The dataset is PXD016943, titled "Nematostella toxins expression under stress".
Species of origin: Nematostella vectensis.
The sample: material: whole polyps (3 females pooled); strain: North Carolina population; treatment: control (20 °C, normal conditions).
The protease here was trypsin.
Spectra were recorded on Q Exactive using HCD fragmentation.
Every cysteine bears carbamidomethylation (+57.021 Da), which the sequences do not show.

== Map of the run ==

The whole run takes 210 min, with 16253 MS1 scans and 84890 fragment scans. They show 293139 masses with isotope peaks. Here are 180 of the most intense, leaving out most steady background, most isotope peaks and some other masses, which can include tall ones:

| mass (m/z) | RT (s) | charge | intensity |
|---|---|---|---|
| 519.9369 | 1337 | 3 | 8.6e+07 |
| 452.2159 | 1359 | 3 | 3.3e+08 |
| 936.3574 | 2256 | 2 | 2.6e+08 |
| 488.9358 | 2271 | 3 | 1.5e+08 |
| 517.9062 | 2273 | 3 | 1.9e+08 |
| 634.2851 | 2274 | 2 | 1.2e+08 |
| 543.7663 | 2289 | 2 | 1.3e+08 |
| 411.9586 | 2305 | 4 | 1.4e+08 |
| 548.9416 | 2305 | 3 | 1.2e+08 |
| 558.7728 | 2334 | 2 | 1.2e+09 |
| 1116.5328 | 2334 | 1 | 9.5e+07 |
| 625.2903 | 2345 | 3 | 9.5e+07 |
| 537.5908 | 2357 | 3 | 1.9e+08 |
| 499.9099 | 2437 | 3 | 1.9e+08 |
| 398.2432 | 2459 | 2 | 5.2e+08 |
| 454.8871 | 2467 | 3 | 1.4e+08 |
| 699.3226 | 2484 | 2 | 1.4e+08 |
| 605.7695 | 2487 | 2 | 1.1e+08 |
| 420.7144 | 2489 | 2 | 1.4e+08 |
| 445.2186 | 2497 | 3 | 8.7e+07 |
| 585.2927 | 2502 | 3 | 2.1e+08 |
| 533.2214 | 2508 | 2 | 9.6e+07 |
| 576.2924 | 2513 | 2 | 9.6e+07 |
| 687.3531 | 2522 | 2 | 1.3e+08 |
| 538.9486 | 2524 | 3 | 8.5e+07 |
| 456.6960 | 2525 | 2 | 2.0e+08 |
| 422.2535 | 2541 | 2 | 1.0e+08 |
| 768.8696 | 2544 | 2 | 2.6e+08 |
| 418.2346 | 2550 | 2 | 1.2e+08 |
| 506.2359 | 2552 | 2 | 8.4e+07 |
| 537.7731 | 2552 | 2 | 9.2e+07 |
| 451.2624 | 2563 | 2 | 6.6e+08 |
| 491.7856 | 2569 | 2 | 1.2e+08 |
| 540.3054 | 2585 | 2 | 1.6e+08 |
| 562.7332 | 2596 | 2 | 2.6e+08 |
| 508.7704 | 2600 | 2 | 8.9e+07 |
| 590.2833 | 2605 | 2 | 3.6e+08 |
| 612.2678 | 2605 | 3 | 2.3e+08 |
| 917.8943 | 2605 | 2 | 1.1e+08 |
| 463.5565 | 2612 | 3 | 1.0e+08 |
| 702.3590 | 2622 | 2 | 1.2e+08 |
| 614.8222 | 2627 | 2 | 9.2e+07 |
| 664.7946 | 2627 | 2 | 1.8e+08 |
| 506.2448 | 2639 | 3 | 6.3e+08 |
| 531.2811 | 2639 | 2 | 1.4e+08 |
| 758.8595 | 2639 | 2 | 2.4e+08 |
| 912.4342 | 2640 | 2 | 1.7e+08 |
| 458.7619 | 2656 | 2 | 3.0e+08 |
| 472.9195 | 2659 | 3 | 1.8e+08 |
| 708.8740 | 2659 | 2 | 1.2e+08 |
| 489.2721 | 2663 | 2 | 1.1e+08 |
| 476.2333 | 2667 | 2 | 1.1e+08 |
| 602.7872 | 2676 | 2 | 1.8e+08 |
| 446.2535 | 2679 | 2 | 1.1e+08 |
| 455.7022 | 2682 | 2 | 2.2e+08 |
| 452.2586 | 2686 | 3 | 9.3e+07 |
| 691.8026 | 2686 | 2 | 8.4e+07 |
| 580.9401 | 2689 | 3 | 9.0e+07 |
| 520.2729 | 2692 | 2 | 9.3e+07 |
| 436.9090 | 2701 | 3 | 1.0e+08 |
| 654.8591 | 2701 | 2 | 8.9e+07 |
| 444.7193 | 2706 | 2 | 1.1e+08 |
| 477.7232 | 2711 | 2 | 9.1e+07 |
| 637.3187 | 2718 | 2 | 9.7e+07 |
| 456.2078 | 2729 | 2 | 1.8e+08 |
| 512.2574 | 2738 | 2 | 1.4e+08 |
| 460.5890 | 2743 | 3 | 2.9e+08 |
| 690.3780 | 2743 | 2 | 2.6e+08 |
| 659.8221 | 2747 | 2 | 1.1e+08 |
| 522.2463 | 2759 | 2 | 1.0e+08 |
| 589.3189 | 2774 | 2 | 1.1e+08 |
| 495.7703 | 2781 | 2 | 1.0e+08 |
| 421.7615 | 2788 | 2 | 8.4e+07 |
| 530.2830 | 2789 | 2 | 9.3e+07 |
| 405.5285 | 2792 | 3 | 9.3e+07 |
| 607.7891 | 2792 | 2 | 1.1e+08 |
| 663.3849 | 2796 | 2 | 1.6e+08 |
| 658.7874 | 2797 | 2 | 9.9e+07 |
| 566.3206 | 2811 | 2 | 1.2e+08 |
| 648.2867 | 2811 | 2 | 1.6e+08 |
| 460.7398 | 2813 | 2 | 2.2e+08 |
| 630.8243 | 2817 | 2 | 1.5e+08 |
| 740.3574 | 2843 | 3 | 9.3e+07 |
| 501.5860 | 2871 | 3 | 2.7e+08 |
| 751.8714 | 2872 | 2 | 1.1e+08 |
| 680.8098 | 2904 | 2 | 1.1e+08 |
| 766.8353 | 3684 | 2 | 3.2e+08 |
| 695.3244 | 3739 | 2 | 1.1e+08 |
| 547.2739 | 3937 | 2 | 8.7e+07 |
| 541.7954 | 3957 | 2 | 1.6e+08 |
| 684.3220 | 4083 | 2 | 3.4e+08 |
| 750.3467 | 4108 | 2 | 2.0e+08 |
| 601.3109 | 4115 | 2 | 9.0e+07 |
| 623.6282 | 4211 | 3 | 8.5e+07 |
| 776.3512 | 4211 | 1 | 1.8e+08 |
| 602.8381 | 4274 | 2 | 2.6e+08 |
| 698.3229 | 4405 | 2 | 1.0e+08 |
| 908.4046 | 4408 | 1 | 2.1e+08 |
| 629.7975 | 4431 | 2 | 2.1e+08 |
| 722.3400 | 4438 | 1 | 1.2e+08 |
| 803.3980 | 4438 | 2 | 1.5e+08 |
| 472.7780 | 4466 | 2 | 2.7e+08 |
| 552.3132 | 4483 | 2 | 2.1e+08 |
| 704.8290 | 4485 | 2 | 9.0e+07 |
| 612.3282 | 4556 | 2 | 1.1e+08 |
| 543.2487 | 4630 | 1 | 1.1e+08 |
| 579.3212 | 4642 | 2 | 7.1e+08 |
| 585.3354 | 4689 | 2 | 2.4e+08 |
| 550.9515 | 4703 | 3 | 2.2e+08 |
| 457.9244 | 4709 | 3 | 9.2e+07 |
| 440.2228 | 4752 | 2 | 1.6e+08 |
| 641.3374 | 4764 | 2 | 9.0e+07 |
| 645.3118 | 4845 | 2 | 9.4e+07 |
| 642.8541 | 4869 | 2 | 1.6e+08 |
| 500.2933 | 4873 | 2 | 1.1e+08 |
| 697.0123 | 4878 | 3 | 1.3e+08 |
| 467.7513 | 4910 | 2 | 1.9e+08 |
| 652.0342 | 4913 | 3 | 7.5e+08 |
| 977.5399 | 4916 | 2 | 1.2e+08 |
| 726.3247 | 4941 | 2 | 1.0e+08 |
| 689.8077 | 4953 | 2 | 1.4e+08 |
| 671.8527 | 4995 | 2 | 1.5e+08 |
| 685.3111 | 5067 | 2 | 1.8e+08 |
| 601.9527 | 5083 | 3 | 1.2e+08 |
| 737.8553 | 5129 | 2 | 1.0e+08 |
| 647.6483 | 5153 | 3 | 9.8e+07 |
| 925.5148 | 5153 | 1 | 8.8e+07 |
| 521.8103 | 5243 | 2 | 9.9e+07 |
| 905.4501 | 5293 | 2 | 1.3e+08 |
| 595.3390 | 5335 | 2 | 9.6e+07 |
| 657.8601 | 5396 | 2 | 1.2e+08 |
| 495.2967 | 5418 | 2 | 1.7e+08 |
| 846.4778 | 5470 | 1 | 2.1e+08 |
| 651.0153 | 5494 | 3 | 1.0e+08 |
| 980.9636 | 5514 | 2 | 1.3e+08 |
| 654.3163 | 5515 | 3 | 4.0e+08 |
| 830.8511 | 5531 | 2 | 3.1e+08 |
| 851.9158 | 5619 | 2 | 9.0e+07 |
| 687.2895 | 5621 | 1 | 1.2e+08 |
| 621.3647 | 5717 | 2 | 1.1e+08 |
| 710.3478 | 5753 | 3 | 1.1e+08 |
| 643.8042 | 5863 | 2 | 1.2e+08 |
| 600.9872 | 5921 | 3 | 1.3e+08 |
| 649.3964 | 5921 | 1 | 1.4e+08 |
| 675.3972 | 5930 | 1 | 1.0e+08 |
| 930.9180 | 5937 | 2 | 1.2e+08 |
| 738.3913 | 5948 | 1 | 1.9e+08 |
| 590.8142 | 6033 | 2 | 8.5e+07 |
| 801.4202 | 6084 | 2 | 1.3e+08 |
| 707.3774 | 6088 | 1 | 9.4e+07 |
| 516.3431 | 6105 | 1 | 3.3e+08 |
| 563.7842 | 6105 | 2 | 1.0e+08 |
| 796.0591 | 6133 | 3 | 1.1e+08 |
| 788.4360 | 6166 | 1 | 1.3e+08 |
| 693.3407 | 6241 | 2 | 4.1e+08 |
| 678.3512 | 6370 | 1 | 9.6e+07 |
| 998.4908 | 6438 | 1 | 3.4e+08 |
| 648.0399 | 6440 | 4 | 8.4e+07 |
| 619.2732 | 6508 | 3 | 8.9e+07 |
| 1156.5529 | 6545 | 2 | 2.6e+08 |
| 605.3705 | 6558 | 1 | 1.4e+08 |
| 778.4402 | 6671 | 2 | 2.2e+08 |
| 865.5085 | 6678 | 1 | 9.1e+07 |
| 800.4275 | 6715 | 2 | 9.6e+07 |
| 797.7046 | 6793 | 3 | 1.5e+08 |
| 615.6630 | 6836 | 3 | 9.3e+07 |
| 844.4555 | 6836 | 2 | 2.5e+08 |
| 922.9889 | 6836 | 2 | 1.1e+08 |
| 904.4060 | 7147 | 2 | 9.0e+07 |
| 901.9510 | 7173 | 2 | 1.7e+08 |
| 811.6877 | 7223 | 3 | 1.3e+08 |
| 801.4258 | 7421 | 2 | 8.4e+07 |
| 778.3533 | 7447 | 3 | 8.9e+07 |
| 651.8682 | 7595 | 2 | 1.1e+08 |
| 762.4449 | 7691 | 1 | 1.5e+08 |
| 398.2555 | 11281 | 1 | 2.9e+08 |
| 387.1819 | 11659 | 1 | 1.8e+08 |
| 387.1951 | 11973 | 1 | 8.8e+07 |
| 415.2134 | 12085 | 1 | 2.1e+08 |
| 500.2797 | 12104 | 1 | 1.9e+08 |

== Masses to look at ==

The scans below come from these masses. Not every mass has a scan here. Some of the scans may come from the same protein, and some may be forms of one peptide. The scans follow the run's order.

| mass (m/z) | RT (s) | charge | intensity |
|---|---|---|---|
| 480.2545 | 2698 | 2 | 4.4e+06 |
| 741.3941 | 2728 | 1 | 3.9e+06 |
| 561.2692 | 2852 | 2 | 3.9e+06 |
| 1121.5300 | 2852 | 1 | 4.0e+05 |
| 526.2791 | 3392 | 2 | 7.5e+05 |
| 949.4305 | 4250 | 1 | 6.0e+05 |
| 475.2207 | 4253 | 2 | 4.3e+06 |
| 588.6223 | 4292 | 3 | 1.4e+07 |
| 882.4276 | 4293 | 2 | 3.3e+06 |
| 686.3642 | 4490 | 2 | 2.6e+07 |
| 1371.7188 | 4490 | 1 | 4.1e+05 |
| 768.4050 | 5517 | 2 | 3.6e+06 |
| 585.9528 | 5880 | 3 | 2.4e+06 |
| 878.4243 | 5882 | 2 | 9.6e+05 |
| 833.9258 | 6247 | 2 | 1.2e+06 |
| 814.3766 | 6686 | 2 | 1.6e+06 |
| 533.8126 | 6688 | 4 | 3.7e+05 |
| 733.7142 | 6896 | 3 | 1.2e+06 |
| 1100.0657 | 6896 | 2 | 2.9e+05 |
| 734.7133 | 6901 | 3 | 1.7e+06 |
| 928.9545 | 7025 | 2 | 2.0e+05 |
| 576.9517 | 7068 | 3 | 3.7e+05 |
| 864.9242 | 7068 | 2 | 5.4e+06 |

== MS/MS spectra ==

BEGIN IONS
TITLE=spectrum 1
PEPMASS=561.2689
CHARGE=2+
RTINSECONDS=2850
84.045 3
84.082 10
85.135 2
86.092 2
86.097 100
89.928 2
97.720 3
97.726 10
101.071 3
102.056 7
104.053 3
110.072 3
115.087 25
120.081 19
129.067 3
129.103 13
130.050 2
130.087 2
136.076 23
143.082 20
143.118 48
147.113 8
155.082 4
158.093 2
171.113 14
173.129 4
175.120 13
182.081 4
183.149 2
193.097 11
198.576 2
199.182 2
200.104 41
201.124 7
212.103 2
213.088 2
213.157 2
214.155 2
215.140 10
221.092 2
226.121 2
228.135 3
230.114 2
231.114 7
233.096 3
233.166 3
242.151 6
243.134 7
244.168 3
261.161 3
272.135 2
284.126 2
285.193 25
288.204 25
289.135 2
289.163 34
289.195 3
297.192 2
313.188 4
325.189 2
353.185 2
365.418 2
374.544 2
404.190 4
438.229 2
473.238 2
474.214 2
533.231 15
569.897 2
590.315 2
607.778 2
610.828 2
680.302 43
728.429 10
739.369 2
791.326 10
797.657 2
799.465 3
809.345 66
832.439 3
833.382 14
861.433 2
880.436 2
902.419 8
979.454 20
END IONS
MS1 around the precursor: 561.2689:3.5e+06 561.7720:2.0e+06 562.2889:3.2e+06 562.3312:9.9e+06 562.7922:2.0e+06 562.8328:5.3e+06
Candidate: AAGIEFEDNR (firm, 99%)
Marked peaks:
immonium L/I	86.097
y6	809.345
int. GI-28	143.118
y5	680.302
b3	200.104
y2	289.163
a2	115.087
a4	285.193
b2	143.082
y8	979.454
immonium F	120.081
y4	533.231
int. GI	171.113
y1	175.120
int. IE-28	215.140
int. IE	243.134
immonium E	102.056
int. AGI	242.151
b4	313.188
y3	404.190
int. AG-28	101.071
immonium E-18	84.045
int. AG	129.067
y2-17	272.135
y1-17	158.093

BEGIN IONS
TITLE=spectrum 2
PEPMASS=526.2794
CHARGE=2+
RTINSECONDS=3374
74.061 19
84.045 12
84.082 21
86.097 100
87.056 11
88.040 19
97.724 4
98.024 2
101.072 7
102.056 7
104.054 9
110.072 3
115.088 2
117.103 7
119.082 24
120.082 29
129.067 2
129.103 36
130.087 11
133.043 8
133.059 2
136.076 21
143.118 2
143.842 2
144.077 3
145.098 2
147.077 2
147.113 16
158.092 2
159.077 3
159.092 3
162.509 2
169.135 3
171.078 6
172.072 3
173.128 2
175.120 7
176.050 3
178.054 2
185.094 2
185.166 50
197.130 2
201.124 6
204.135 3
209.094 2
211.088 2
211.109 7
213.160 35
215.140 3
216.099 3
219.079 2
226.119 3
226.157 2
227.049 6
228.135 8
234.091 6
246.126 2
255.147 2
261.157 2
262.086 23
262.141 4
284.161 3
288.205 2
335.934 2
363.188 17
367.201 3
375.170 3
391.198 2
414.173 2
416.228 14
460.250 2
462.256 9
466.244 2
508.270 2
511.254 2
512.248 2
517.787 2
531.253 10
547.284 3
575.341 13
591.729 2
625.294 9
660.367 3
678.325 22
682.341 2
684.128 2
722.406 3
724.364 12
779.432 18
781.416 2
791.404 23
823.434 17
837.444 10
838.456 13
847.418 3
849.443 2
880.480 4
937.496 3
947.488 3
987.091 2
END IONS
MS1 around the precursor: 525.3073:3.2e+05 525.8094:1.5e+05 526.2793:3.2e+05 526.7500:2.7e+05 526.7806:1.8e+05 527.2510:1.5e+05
Candidate: NGTGFLVTDK (firm, 99%)
Marked peaks:
immonium L/I	86.097
y1-18	129.103
immonium F	120.082
immonium K-17	84.082
immonium D	88.040
immonium T	74.061
y7	779.432
y3	363.188
y1	147.113
y5	575.341
y1-17	130.087
a1	87.056
y4	462.256
y2	262.141
y8	880.480
a2	144.077
b2	172.072
y9	937.496
y6	722.406
int. GTG	216.099
y9-18^2	460.250

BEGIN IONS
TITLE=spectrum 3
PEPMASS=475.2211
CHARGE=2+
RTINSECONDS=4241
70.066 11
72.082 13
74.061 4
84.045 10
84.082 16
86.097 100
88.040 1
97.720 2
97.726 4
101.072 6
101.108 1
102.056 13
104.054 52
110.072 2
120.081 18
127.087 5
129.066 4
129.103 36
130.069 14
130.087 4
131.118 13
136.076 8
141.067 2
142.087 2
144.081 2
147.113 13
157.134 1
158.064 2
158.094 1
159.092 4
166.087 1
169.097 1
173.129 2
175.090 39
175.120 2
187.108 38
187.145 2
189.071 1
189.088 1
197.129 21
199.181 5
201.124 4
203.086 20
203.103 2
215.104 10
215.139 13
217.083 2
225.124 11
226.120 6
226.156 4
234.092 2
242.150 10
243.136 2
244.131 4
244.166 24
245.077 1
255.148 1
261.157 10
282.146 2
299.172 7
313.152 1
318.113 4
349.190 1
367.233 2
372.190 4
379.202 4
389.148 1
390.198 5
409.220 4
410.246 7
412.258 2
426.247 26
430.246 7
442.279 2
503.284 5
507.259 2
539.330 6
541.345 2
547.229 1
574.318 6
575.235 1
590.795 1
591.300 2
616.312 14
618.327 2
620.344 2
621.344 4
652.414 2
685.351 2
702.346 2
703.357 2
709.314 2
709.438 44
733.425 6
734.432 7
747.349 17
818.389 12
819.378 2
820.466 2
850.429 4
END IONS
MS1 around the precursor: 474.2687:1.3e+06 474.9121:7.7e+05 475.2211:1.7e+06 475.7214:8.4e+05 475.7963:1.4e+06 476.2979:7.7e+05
Candidate: MAMGEWPK (firm, 99%)
Marked peaks:
immonium M	104.054
a2	175.090
y1-18	129.103
y2	244.166
b2	203.086
y6	747.349
immonium K-17	84.082
y5	616.312
y1	147.113
immonium E	102.056
y7	818.389
immonium P	70.066
immonium E-18	84.045
y3	430.246
immonium W	159.092
y1-17	130.087
y2-18	226.156
int. MGE	318.113
immonium K	101.108
int. AMGE	389.148

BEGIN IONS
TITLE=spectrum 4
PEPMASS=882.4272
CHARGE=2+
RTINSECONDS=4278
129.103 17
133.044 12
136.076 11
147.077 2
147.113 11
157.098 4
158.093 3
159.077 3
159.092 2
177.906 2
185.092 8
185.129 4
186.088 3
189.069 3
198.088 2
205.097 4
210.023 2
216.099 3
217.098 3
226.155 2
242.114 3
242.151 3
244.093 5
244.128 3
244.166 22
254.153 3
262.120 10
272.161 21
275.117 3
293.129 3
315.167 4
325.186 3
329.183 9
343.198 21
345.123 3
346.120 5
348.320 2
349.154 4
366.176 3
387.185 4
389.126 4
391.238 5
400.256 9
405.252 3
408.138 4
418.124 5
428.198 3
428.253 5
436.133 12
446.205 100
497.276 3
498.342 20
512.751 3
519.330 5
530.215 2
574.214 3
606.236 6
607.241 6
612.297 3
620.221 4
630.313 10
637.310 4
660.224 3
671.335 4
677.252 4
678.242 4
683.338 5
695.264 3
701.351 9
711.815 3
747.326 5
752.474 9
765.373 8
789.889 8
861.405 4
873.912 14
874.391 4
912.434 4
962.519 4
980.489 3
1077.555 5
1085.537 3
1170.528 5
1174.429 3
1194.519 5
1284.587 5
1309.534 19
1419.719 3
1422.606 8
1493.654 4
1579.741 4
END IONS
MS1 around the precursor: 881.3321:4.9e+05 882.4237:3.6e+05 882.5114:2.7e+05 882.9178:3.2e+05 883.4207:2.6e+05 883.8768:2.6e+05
Candidate: NACNNLDSGALDKFPK (firm, 99%)
Marked peaks:
y2	244.166
y1-18	129.103
precursor-17^2	873.912
immonium C(cam)	133.044
y1	147.113
y13-17^2	701.351
y14^2	789.889
y10	1077.555
y3	391.238
b3	346.120
y4	519.330
y9	962.519
a2	158.093
b2	186.088
b5	574.214
y2-18	226.155

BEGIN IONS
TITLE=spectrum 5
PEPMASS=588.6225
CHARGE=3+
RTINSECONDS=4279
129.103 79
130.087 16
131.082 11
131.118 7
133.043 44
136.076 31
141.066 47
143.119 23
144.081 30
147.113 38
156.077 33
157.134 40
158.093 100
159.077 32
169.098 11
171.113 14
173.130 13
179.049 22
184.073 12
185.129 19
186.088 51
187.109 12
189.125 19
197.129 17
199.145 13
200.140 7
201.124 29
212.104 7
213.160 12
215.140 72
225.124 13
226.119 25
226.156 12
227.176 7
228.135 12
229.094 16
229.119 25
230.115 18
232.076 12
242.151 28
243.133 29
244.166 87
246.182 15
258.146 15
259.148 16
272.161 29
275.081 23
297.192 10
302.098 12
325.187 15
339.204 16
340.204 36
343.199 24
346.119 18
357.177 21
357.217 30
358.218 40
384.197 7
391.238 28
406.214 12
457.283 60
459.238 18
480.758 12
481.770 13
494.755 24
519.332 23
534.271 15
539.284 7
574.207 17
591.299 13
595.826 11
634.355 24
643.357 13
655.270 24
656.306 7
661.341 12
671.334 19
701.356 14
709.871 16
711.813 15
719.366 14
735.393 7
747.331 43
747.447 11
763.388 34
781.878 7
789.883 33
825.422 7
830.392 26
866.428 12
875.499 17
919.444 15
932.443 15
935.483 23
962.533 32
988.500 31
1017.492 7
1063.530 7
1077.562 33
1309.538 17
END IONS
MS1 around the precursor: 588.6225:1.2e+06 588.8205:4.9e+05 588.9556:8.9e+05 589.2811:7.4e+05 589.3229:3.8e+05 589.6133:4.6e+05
Same neutral mass as scan 4, at another charge and at about the same time. Shared peaks include scan 4's b5, y1, y2, y3, y4, y9, y10 and y14^2.
Candidate: NACNNLDSGALDKFPK (firm, 99%)
Marked peaks:
a2	158.093
y2	244.166
y1-18	129.103
b2	186.088
immonium C(cam)	133.043
y1	147.113
y10	1077.562
y14^2	789.883
y9	962.533
int. LDK	357.217
y3	391.238
int. GAL	242.151
y5	634.355
y4	519.332
int. GALD	357.177
b3	346.119
b5	574.207
y8	875.499
y1-17	130.087
y13^2	709.871
y13-17^2	701.356
y9^2	481.770
y2-18	226.156
y11^2	595.826
y6	747.447
y10^2	539.284

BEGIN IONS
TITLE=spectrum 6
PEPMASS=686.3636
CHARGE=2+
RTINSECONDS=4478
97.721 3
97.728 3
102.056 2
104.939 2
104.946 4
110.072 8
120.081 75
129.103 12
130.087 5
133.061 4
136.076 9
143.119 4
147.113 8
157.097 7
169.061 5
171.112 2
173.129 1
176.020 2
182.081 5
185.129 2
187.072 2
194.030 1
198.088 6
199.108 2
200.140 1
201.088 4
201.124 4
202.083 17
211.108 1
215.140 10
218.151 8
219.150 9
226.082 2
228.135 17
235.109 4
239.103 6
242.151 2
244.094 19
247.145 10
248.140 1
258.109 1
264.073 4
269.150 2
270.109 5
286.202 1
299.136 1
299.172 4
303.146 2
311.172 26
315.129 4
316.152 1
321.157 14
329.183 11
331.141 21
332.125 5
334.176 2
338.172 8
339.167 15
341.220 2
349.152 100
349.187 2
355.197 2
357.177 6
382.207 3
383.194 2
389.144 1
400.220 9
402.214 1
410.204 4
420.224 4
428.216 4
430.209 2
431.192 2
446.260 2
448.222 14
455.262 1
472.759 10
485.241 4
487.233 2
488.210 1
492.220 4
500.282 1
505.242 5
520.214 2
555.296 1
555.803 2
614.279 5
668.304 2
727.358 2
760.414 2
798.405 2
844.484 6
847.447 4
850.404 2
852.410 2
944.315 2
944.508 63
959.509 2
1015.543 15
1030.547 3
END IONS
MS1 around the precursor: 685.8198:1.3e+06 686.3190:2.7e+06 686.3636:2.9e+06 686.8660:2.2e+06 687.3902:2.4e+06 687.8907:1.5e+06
Candidate: EGGLAPSNSLDIAK (firm, 99%)
Marked peaks:
y9	944.508
b3	244.094
int. GGL	228.135
b4-18	339.167
y10	1015.543
y1-18	129.103
a4	329.183
y9^2	472.759
a5	400.220
y1	147.113
y2	218.151
b4	357.177
int. PSNSLD	614.279
b2-18	169.061
y1-17	130.087
b5-18	410.204
b5	428.216
y2-17	201.124
int. GGLA	299.172
y8	847.447
y4	446.260
a1	102.056
b3-18	226.082
y7	760.414
b2	187.072
int. GLA	242.151
y2-18	200.140
int. PSN	299.136
int. SLD	316.152

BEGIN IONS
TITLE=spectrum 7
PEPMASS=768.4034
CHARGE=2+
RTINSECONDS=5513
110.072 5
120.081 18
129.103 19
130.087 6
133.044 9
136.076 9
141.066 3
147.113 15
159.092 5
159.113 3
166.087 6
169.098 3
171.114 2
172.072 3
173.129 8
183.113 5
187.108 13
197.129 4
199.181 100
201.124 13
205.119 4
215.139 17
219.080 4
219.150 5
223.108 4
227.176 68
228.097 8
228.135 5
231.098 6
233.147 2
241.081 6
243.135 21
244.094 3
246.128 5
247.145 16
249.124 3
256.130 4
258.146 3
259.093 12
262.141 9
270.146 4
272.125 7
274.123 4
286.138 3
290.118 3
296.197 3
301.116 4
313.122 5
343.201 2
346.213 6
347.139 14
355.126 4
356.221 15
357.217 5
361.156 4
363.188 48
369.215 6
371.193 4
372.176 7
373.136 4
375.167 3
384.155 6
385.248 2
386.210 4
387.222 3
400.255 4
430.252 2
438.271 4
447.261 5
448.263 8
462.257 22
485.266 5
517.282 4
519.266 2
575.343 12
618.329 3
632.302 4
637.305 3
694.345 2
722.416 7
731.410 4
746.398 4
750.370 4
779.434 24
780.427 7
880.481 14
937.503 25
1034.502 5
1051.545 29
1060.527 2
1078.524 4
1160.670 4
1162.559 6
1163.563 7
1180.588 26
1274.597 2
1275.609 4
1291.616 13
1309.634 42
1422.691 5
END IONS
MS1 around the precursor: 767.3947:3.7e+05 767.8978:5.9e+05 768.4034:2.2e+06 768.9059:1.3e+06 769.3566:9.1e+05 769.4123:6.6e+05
Against scan 2, the neutral mass is about 484.25 Da heavier. The peaks in common include scan 2's y2, y3, y4, y5, y6, y7, y8 and y9.
Candidate: ILEENGTGFLVTDK (firm, 99%)
Marked peaks:
a2	199.181
b2	227.176
y3	363.188
y12	1309.634
y10	1051.545
y11	1180.588
y9	937.503
y7	779.434
y4	462.257
int. LE	243.135
y1-18	129.103
immonium F	120.081
int. LE-28	215.139
y1	147.113
b3	356.221
y8	880.481
int. VT	201.124
y12-18	1291.616
y5	575.343
int. EE	259.093
y2	262.141
int. VT-28	173.129
y6	722.416
y11-17	1163.563
int. LEE	372.176
int. EE-18	241.081
y1-17	130.087
int. EE-28	231.098
b4	485.266
int. VT-18	183.113
int. EEN-18	355.126
int. ENG	301.116
int. EEN	373.136
int. NG	172.072
int. EN	244.094

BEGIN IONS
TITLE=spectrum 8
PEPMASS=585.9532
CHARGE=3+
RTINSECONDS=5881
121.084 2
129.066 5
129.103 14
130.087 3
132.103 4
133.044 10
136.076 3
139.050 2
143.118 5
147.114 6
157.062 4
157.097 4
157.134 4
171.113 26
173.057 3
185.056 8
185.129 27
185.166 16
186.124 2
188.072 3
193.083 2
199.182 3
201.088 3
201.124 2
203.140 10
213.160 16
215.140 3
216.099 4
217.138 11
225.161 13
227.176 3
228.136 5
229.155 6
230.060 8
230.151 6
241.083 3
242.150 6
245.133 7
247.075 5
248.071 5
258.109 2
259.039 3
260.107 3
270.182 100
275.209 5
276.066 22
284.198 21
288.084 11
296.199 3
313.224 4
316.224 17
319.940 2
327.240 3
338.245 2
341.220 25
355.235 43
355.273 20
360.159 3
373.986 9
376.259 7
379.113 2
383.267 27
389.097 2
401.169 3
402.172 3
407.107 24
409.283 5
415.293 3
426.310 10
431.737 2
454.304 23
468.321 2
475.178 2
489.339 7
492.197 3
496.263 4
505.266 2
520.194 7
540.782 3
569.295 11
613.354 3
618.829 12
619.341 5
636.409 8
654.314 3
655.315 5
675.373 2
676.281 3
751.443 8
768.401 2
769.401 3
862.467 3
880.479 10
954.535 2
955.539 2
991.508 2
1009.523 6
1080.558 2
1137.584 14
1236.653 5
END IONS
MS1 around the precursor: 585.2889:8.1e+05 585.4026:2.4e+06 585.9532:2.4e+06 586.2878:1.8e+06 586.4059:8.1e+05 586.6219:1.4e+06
Candidate: CDMIVGAEEDFLTKK (firm, 99%)
Marked peaks:
int. IVG	270.182
int. IVGA	341.220
b3	407.107
b2	276.066
y10	1137.584
y1-18	129.103
y11^2	618.829
y10^2	569.295
a1	133.044
y7	880.479
y6	751.443
y5	636.409
b4	520.194
y3	376.259
y4	489.339
y8	1009.523
y1	147.114
y2	275.209
y11	1236.653
int. VGA	228.136
a2	248.071
y8-18^2	496.263
b6	676.281
y9^2	540.782
int. DMI	360.159
y1-17	130.087
a4	492.197
y7-18	862.467
y9	1080.558
y7-18^2	431.737
y8-18	991.508
int. GAE	258.109
a3	379.113
y12^2	675.373
b3-18	389.097
y8^2	505.266

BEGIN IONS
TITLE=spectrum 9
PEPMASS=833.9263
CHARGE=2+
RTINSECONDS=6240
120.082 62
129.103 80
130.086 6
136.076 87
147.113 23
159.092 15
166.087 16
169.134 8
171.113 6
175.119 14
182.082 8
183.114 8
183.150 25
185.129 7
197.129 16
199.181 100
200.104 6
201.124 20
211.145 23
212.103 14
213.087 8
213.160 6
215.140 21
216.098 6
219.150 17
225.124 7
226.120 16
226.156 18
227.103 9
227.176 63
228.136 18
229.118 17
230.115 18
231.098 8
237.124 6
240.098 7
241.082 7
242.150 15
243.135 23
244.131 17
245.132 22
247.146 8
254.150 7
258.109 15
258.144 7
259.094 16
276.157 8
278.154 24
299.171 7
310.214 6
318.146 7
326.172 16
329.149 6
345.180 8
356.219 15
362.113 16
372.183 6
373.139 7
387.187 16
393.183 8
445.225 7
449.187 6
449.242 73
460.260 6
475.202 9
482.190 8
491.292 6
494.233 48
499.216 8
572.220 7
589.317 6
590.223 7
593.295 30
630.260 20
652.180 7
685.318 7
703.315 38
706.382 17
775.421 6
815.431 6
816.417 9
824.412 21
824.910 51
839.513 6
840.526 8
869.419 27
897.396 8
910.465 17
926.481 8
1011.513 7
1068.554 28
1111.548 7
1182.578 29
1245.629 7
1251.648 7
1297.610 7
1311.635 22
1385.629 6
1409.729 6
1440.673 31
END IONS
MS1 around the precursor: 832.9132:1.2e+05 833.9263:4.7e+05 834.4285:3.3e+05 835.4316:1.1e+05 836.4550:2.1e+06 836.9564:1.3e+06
Compared with scan 7, this peptide measures about 131.05 Da heavier. The peaks in common include that scan's b2 and b3. Shifted by that mass: scan 7's y1 to 278.154 (y2 here), y2 to 393.183 (y3 here), y3 to 494.233 (y4 here), y4 to 593.295 (y5 here), y5 to 706.382 (y6 here).
Candidate: ILEENGTGFLVTDKM (firm, 99%)
Marked peaks:
a2	199.181
b2	227.176
immonium F	120.082
precursor-18^2	824.910
y4	494.233
y13	1440.673
y5	593.295
y11	1182.578
y10	1068.554
y2	278.154
y12	1311.635
y8	910.465
y6	706.382
b3	356.219
int. TDK	345.180
y3	393.183
y9	1011.513
int. EEN	373.139
int. GTG	216.098

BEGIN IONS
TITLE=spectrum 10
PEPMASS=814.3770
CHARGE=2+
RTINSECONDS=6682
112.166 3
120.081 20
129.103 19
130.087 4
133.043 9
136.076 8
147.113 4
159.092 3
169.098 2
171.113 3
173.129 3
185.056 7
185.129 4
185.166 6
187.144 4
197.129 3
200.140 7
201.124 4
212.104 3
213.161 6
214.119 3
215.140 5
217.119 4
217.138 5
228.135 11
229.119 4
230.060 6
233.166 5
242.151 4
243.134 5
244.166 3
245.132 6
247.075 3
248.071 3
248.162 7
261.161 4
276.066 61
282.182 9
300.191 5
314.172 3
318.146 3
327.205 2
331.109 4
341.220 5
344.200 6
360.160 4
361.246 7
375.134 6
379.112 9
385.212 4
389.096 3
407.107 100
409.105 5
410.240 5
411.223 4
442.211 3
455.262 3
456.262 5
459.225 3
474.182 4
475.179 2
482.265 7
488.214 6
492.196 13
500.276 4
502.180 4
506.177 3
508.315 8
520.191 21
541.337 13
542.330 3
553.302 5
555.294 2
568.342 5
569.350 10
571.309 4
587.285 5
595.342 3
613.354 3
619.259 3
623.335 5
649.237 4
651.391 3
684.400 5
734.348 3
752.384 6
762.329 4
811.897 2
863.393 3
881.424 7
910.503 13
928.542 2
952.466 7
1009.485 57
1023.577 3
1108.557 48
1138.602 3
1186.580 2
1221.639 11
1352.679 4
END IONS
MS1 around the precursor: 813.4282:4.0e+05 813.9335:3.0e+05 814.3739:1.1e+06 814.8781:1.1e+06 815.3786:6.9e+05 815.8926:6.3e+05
Against scan 8, the neutral mass is about 128.10 Da lighter. Shared peaks include that scan's b2, b3, b4 and y1. Shifted by that mass: that scan's y3 to 248.162 (y2 here), y4 to 361.246 (y3 here), y5 to 508.315 (y4 here), y6 to 623.335 (y5 here), y7 to 752.384 (y6 here).
Candidate: CDMIVGAEEDFLTK (firm, 99%)
Marked peaks:
b3	407.107
b2	276.066
y9	1009.485
y10	1108.557
b4	520.191
immonium F	120.081
y1-18	129.103
a4	492.196
int. VGA	228.135
y11	1221.639
a1	133.043
a3	379.112
y4	508.315
y7	881.424
y2	248.162
y8	952.466
y3	361.246
int. MI	245.132
int. IV-28	185.166
int. MIV	344.200
y6	752.384
int. IV	213.161
int. MI-28	217.138
int. IVGA	341.220
int. FL-28	233.166
int. LT	215.140
y5	623.335
int. DMI	360.160
int. LT-28	187.144
int. FL	261.161
y1	147.113
y12	1352.679
y1-17	130.087
b4-18	502.180
b3-18	389.096
a2	248.071
int. DMIV	459.225
int. LT-18	197.129
b5	619.259
int. DM	247.075

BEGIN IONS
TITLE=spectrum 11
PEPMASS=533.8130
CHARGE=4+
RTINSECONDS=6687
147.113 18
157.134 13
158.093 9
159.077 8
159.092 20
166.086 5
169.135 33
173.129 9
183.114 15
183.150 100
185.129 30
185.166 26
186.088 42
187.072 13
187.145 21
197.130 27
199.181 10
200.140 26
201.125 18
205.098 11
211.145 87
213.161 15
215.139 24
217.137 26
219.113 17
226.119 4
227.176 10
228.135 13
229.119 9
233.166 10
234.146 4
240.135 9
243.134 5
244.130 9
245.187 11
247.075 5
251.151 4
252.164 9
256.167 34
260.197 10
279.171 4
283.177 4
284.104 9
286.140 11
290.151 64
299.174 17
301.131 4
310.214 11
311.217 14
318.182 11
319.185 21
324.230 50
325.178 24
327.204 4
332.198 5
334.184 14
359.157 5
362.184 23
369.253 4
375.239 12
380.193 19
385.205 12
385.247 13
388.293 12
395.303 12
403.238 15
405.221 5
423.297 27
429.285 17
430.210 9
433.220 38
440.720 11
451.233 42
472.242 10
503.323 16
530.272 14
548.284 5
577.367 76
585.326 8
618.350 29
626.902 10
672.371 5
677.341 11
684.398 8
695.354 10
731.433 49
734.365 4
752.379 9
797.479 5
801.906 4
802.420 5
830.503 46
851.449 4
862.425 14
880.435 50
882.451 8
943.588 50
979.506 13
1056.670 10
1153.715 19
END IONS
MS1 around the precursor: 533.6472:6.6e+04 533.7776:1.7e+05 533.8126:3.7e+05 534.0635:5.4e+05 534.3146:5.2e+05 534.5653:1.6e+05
Candidate: ELHAPFGQVPLLVIDDKIK (firm, 99%)
Marked peaks:
y10^2	577.367
b8	880.435
y8	943.588
int. PLL	324.230
y6	731.433
y7	830.503
b4	451.233
b4-18	433.220
y5	618.350
int. VPLL	423.297
a2	215.139
b3-18	362.184
b3	380.193
y10	1153.715
y1	147.113
y4	503.323
b5-18	530.272
b8-18	862.425
b9	979.506
y10^3	385.247
y3	388.293
b6-18	677.341
b8^2	440.720
int. VPL	310.214
b6	695.354
y11^2	626.902
y9	1056.670
y2	260.197
int. IDDK	472.242
b7	752.379
y4^2	252.164
int. PFGQ	430.210
b2	243.134
int. DDK	359.157
b5	548.284
b4^2	226.119
b7-18	734.365

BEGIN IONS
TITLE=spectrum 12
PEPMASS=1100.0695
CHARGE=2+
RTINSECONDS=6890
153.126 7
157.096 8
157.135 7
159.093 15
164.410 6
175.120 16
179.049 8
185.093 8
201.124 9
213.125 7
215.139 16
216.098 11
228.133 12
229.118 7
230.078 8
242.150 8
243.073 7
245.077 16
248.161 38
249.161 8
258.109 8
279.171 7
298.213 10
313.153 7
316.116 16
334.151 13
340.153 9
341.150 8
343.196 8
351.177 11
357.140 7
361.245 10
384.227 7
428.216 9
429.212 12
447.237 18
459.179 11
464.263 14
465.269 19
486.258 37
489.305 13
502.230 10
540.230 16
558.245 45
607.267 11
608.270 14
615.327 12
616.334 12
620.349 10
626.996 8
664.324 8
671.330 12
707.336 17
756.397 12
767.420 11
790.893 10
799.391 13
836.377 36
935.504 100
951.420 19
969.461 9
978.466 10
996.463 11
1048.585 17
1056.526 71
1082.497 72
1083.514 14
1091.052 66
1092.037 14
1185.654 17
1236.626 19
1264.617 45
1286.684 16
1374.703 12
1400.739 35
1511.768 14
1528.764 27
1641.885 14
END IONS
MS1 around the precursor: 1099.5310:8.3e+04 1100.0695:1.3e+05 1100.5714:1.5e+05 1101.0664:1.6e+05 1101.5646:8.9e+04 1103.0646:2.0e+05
Candidate: ELDEAIQNTHLPAFMGALTK (firm, 99%)
Marked peaks:
y9	935.504
precursor-18^2	1091.052
b11	1264.617
b5	558.245
y2	248.161
y13	1400.739
y14	1528.764
a11	1236.626
y10	1048.585
y11	1185.654
int. DE	245.077
a2	215.139
y12	1286.684
int. DEA	316.116
b5-18	540.230
y14-17	1511.768
y15	1641.885
y5	489.305
b7	799.391
b6	671.330
y14-17^2	756.397
b9-18	996.463
y7	767.420
int. NT	216.098
y6	620.349
y3	361.245
b3-18	340.153
int. LD-28	201.124
int. IQ	242.150
int. LD	229.118

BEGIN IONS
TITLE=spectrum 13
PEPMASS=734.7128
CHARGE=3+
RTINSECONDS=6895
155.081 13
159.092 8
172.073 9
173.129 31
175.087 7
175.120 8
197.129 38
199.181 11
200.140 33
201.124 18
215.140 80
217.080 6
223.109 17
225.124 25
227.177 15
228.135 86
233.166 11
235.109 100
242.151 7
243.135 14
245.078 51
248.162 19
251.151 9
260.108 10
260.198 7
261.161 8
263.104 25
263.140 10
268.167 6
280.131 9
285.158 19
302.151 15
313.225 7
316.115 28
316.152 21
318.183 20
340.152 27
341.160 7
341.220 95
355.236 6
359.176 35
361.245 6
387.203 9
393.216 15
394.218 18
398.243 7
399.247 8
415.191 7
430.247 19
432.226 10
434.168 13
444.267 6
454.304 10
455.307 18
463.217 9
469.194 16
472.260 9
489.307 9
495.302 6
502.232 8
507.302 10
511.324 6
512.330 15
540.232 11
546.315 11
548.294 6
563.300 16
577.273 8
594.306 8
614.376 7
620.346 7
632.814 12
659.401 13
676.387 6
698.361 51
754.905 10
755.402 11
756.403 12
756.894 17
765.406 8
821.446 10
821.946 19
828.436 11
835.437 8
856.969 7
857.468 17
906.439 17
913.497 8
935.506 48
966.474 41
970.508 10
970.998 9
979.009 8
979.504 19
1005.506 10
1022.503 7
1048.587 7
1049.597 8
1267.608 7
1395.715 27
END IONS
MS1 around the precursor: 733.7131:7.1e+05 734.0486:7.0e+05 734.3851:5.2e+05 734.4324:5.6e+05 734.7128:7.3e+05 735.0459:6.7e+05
Candidate: ELDEAIQN(deam)THLPAFMGALTK isolated at M+2 (tentative, 50%); alternatively ELDEAIQNTHLPAFMGALTK isolated at M+3 (speculative, 25%); alternatively ELDEAIQ(deam)NTHLPAFMGALTK isolated at M+2 (speculative, 15%)
The extra dalton could be deamidation or an isotope peak.
Marked peaks under the best match:
a2	215.140
y9	935.506
int. DEA	316.115
b3-18	340.152
b2-18	225.124
y15^2	821.946
y18^2	979.504
y2	248.162
y14-17^2	756.894
y16^2	857.468
b4-18	469.194
b2	243.135
b5-18	540.232
int. MGA	260.108
y5	489.307
y10+i	1049.597
y14^2	765.406
int. GAL	242.151
y10	1048.587
y6	620.346
y3	361.245

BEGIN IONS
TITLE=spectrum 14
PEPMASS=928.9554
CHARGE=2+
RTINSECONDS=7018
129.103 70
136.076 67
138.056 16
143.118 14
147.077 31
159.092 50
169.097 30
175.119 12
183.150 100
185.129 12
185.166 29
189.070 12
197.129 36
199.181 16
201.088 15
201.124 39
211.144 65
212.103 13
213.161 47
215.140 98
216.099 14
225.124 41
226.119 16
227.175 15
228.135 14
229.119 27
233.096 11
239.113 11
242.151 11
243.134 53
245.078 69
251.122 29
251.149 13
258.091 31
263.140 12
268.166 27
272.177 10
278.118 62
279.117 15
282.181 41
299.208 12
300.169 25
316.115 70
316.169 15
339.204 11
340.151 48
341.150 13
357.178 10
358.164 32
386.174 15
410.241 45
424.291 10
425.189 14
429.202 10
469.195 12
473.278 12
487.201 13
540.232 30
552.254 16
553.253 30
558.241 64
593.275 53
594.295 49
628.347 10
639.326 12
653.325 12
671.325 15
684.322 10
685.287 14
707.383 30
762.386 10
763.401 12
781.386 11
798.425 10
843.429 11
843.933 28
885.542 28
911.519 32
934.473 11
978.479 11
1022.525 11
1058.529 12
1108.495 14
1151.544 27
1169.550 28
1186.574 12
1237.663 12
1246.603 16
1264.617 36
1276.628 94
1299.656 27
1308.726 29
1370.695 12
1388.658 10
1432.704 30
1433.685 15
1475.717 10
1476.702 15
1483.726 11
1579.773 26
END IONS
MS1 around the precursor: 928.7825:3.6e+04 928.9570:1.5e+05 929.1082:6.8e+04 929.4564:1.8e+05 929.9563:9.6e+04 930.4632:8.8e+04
Relative to scan 12, the neutral mass is about 342.23 Da lighter. The peaks in common include that scan's b5, b6 and b11. Moved by the same mass: scan 12's y5 to 147.077 (y2 here), y6 to 278.118 (y3 here), y7 to 425.189 (y4 here), y9 to 593.275 (y6 here), y11 to 843.429 (y8 here).
Candidate: ELDEAIQNTHLPAFMGA (firm, 99%)
Marked peaks:
a2	215.140
int. DEA	316.115
b5	558.241
y3	278.118
y6	593.275
b2	243.134
b3-18	340.151
b2-18	225.124
int. LPA	282.181
b11	1264.617
b3	358.164
y2	147.077
b13	1432.704
b5-18	540.232
y11-17	1169.550
y12	1299.656
b10	1151.544
b14	1579.773
b11-18	1246.603
b6	671.325
int. PAF	316.169
y4	425.189
b4	487.201
b4-18	469.195
y10	1058.529
y11	1186.574
b6-18	653.325
y13	1370.695
b7-18	781.386
y8	843.429
int. LDEA	429.202

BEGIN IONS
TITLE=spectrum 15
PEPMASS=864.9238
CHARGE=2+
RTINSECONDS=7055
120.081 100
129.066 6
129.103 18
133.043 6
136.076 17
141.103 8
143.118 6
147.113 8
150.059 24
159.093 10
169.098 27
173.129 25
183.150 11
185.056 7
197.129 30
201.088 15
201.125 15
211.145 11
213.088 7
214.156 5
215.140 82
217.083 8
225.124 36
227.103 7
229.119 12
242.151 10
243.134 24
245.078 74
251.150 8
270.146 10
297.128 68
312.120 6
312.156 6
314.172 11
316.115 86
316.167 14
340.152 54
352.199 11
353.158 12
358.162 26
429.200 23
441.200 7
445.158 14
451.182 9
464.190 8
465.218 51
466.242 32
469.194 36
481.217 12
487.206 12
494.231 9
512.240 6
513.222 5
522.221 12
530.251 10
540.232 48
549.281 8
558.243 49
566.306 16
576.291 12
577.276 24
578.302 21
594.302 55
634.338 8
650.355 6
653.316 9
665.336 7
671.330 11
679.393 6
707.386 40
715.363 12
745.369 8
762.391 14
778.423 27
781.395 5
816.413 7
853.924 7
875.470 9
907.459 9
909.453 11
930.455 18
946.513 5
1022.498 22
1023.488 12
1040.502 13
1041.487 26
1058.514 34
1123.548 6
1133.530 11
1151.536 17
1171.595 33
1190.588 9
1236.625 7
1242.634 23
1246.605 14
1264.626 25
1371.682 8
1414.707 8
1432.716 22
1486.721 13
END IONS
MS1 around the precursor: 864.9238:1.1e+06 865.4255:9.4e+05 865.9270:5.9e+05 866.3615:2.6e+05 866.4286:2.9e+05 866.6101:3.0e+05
Relative to scan 14, the neutral mass is about 128.06 Da lighter. The peaks in common include scan 14's b2, b3, b4, b5, b6, b10, b11 and b13. Moved by the same mass: scan 14's y3 to 150.059 (y1 here), y4 to 297.128 (y2 here), y6 to 465.218 (y4 here), y8 to 715.363 (y6 here), y10 to 930.455 (y8 here).
Candidate: ELDEAIQNTHLPAFM (firm, 99%)
Marked peaks:
immonium F	120.081
int. DEA	316.115
a2	215.140
int. DE	245.078
y2	297.128
b3-18	340.152
y4	465.218
b5	558.243
b5-18	540.232
b2-18	225.124
b4-18	469.194
y9	1058.514
y10	1171.595
int. NTHL	466.242
int. PA	169.098
y9-17	1041.487
b3	358.162
b11	1264.626
y1	150.059
b2	243.134
y11	1242.634
int. LDEA	429.200
b13	1432.716
y5	578.302
y8	930.455
b10	1151.536
int. LD-28	201.125
int. EA	201.088
int. PAF	316.167
b11-18	1246.605
y9-18	1040.502
int. QNTH	481.217
b4	487.206
y6	715.363
int. NTH	353.158
int. LD	229.119
int. LP-28	183.150
int. THL	352.199
b6	671.330
b10-18	1133.530
int. LP	211.145
int. EAI	314.172
int. IQ	242.151
a5	530.251
b6-18	653.316
int. PA-28	141.103
int. DE-28	217.083
int. HL	251.150
y12	1371.682
b13-18	1414.707
a11	1236.625
y7	816.413
a10	1123.548
b14-18^2	781.395
int. IQ-28	214.156

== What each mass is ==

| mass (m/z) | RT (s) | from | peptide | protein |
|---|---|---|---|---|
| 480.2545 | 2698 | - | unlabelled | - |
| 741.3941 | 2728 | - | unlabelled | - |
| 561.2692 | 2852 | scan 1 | AAGIEFEDNR | Glutathione transferase (A7RTW9) |
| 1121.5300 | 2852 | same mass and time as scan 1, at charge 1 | AAGIEFEDNR | Glutathione transferase (A7RTW9) |
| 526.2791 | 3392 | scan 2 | NGTGFLVTDK | Glutathione transferase (A7RTW9) |
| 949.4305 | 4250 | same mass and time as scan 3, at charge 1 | MAMGEWPK | Glutathione transferase (A7RTW9) |
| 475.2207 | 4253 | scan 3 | MAMGEWPK | Glutathione transferase (A7RTW9) |
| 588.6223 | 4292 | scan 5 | NACNNLDSGALDKFPK | Glutathione transferase (A7RTW9) |
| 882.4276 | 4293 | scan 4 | NACNNLDSGALDKFPK | Glutathione transferase (A7RTW9) |
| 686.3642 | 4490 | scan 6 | EGGLAPSNSLDIAK | Glutathione transferase (A7RTW9) |
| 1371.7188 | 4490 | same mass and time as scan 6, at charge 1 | EGGLAPSNSLDIAK | Glutathione transferase (A7RTW9) |
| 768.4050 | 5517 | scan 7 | ILEENGTGFLVTDK | Glutathione transferase (A7RTW9) |
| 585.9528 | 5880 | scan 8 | CDMIVGAEEDFLTKK | Glutathione transferase (A7RTW9) |
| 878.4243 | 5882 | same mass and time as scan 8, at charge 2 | CDMIVGAEEDFLTKK | Glutathione transferase (A7RTW9) |
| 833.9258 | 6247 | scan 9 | ILEENGTGFLVTDKM | Glutathione transferase (A7RTW9) |
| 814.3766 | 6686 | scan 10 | CDMIVGAEEDFLTK | Glutathione transferase (A7RTW9) |
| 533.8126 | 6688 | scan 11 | ELHAPFGQVPLLVIDDKIK | Glutathione transferase (A7RTW9) |
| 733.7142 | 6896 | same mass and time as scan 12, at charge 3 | ELDEAIQNTHLPAFMGALTK | Glutathione transferase (A7RTW9) |
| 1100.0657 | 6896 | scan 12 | ELDEAIQNTHLPAFMGALTK | Glutathione transferase (A7RTW9) |
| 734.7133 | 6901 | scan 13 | ELDEAIQN(deam)THLPAFMGALTK isolated at M+2 (uncertain) | Glutathione transferase (A7RTW9) |
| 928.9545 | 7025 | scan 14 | ELDEAIQNTHLPAFMGA | Glutathione transferase (A7RTW9) |
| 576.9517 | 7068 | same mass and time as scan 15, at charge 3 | ELDEAIQNTHLPAFM | Glutathione transferase (A7RTW9) |
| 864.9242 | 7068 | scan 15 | ELDEAIQNTHLPAFM | Glutathione transferase (A7RTW9) |

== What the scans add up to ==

- Scans 1, 2, 3, 4, 5, 6, 7, 8, 9, 10, 11, 12, 13, 14 and 15: 13 peptides of Glutathione transferase (NEMVEDRAFT_v1g162659, A7RTW9). These scans cover residues 24-41, 45-63, 77-105, 119-153 and 162-177 of its 203 residues.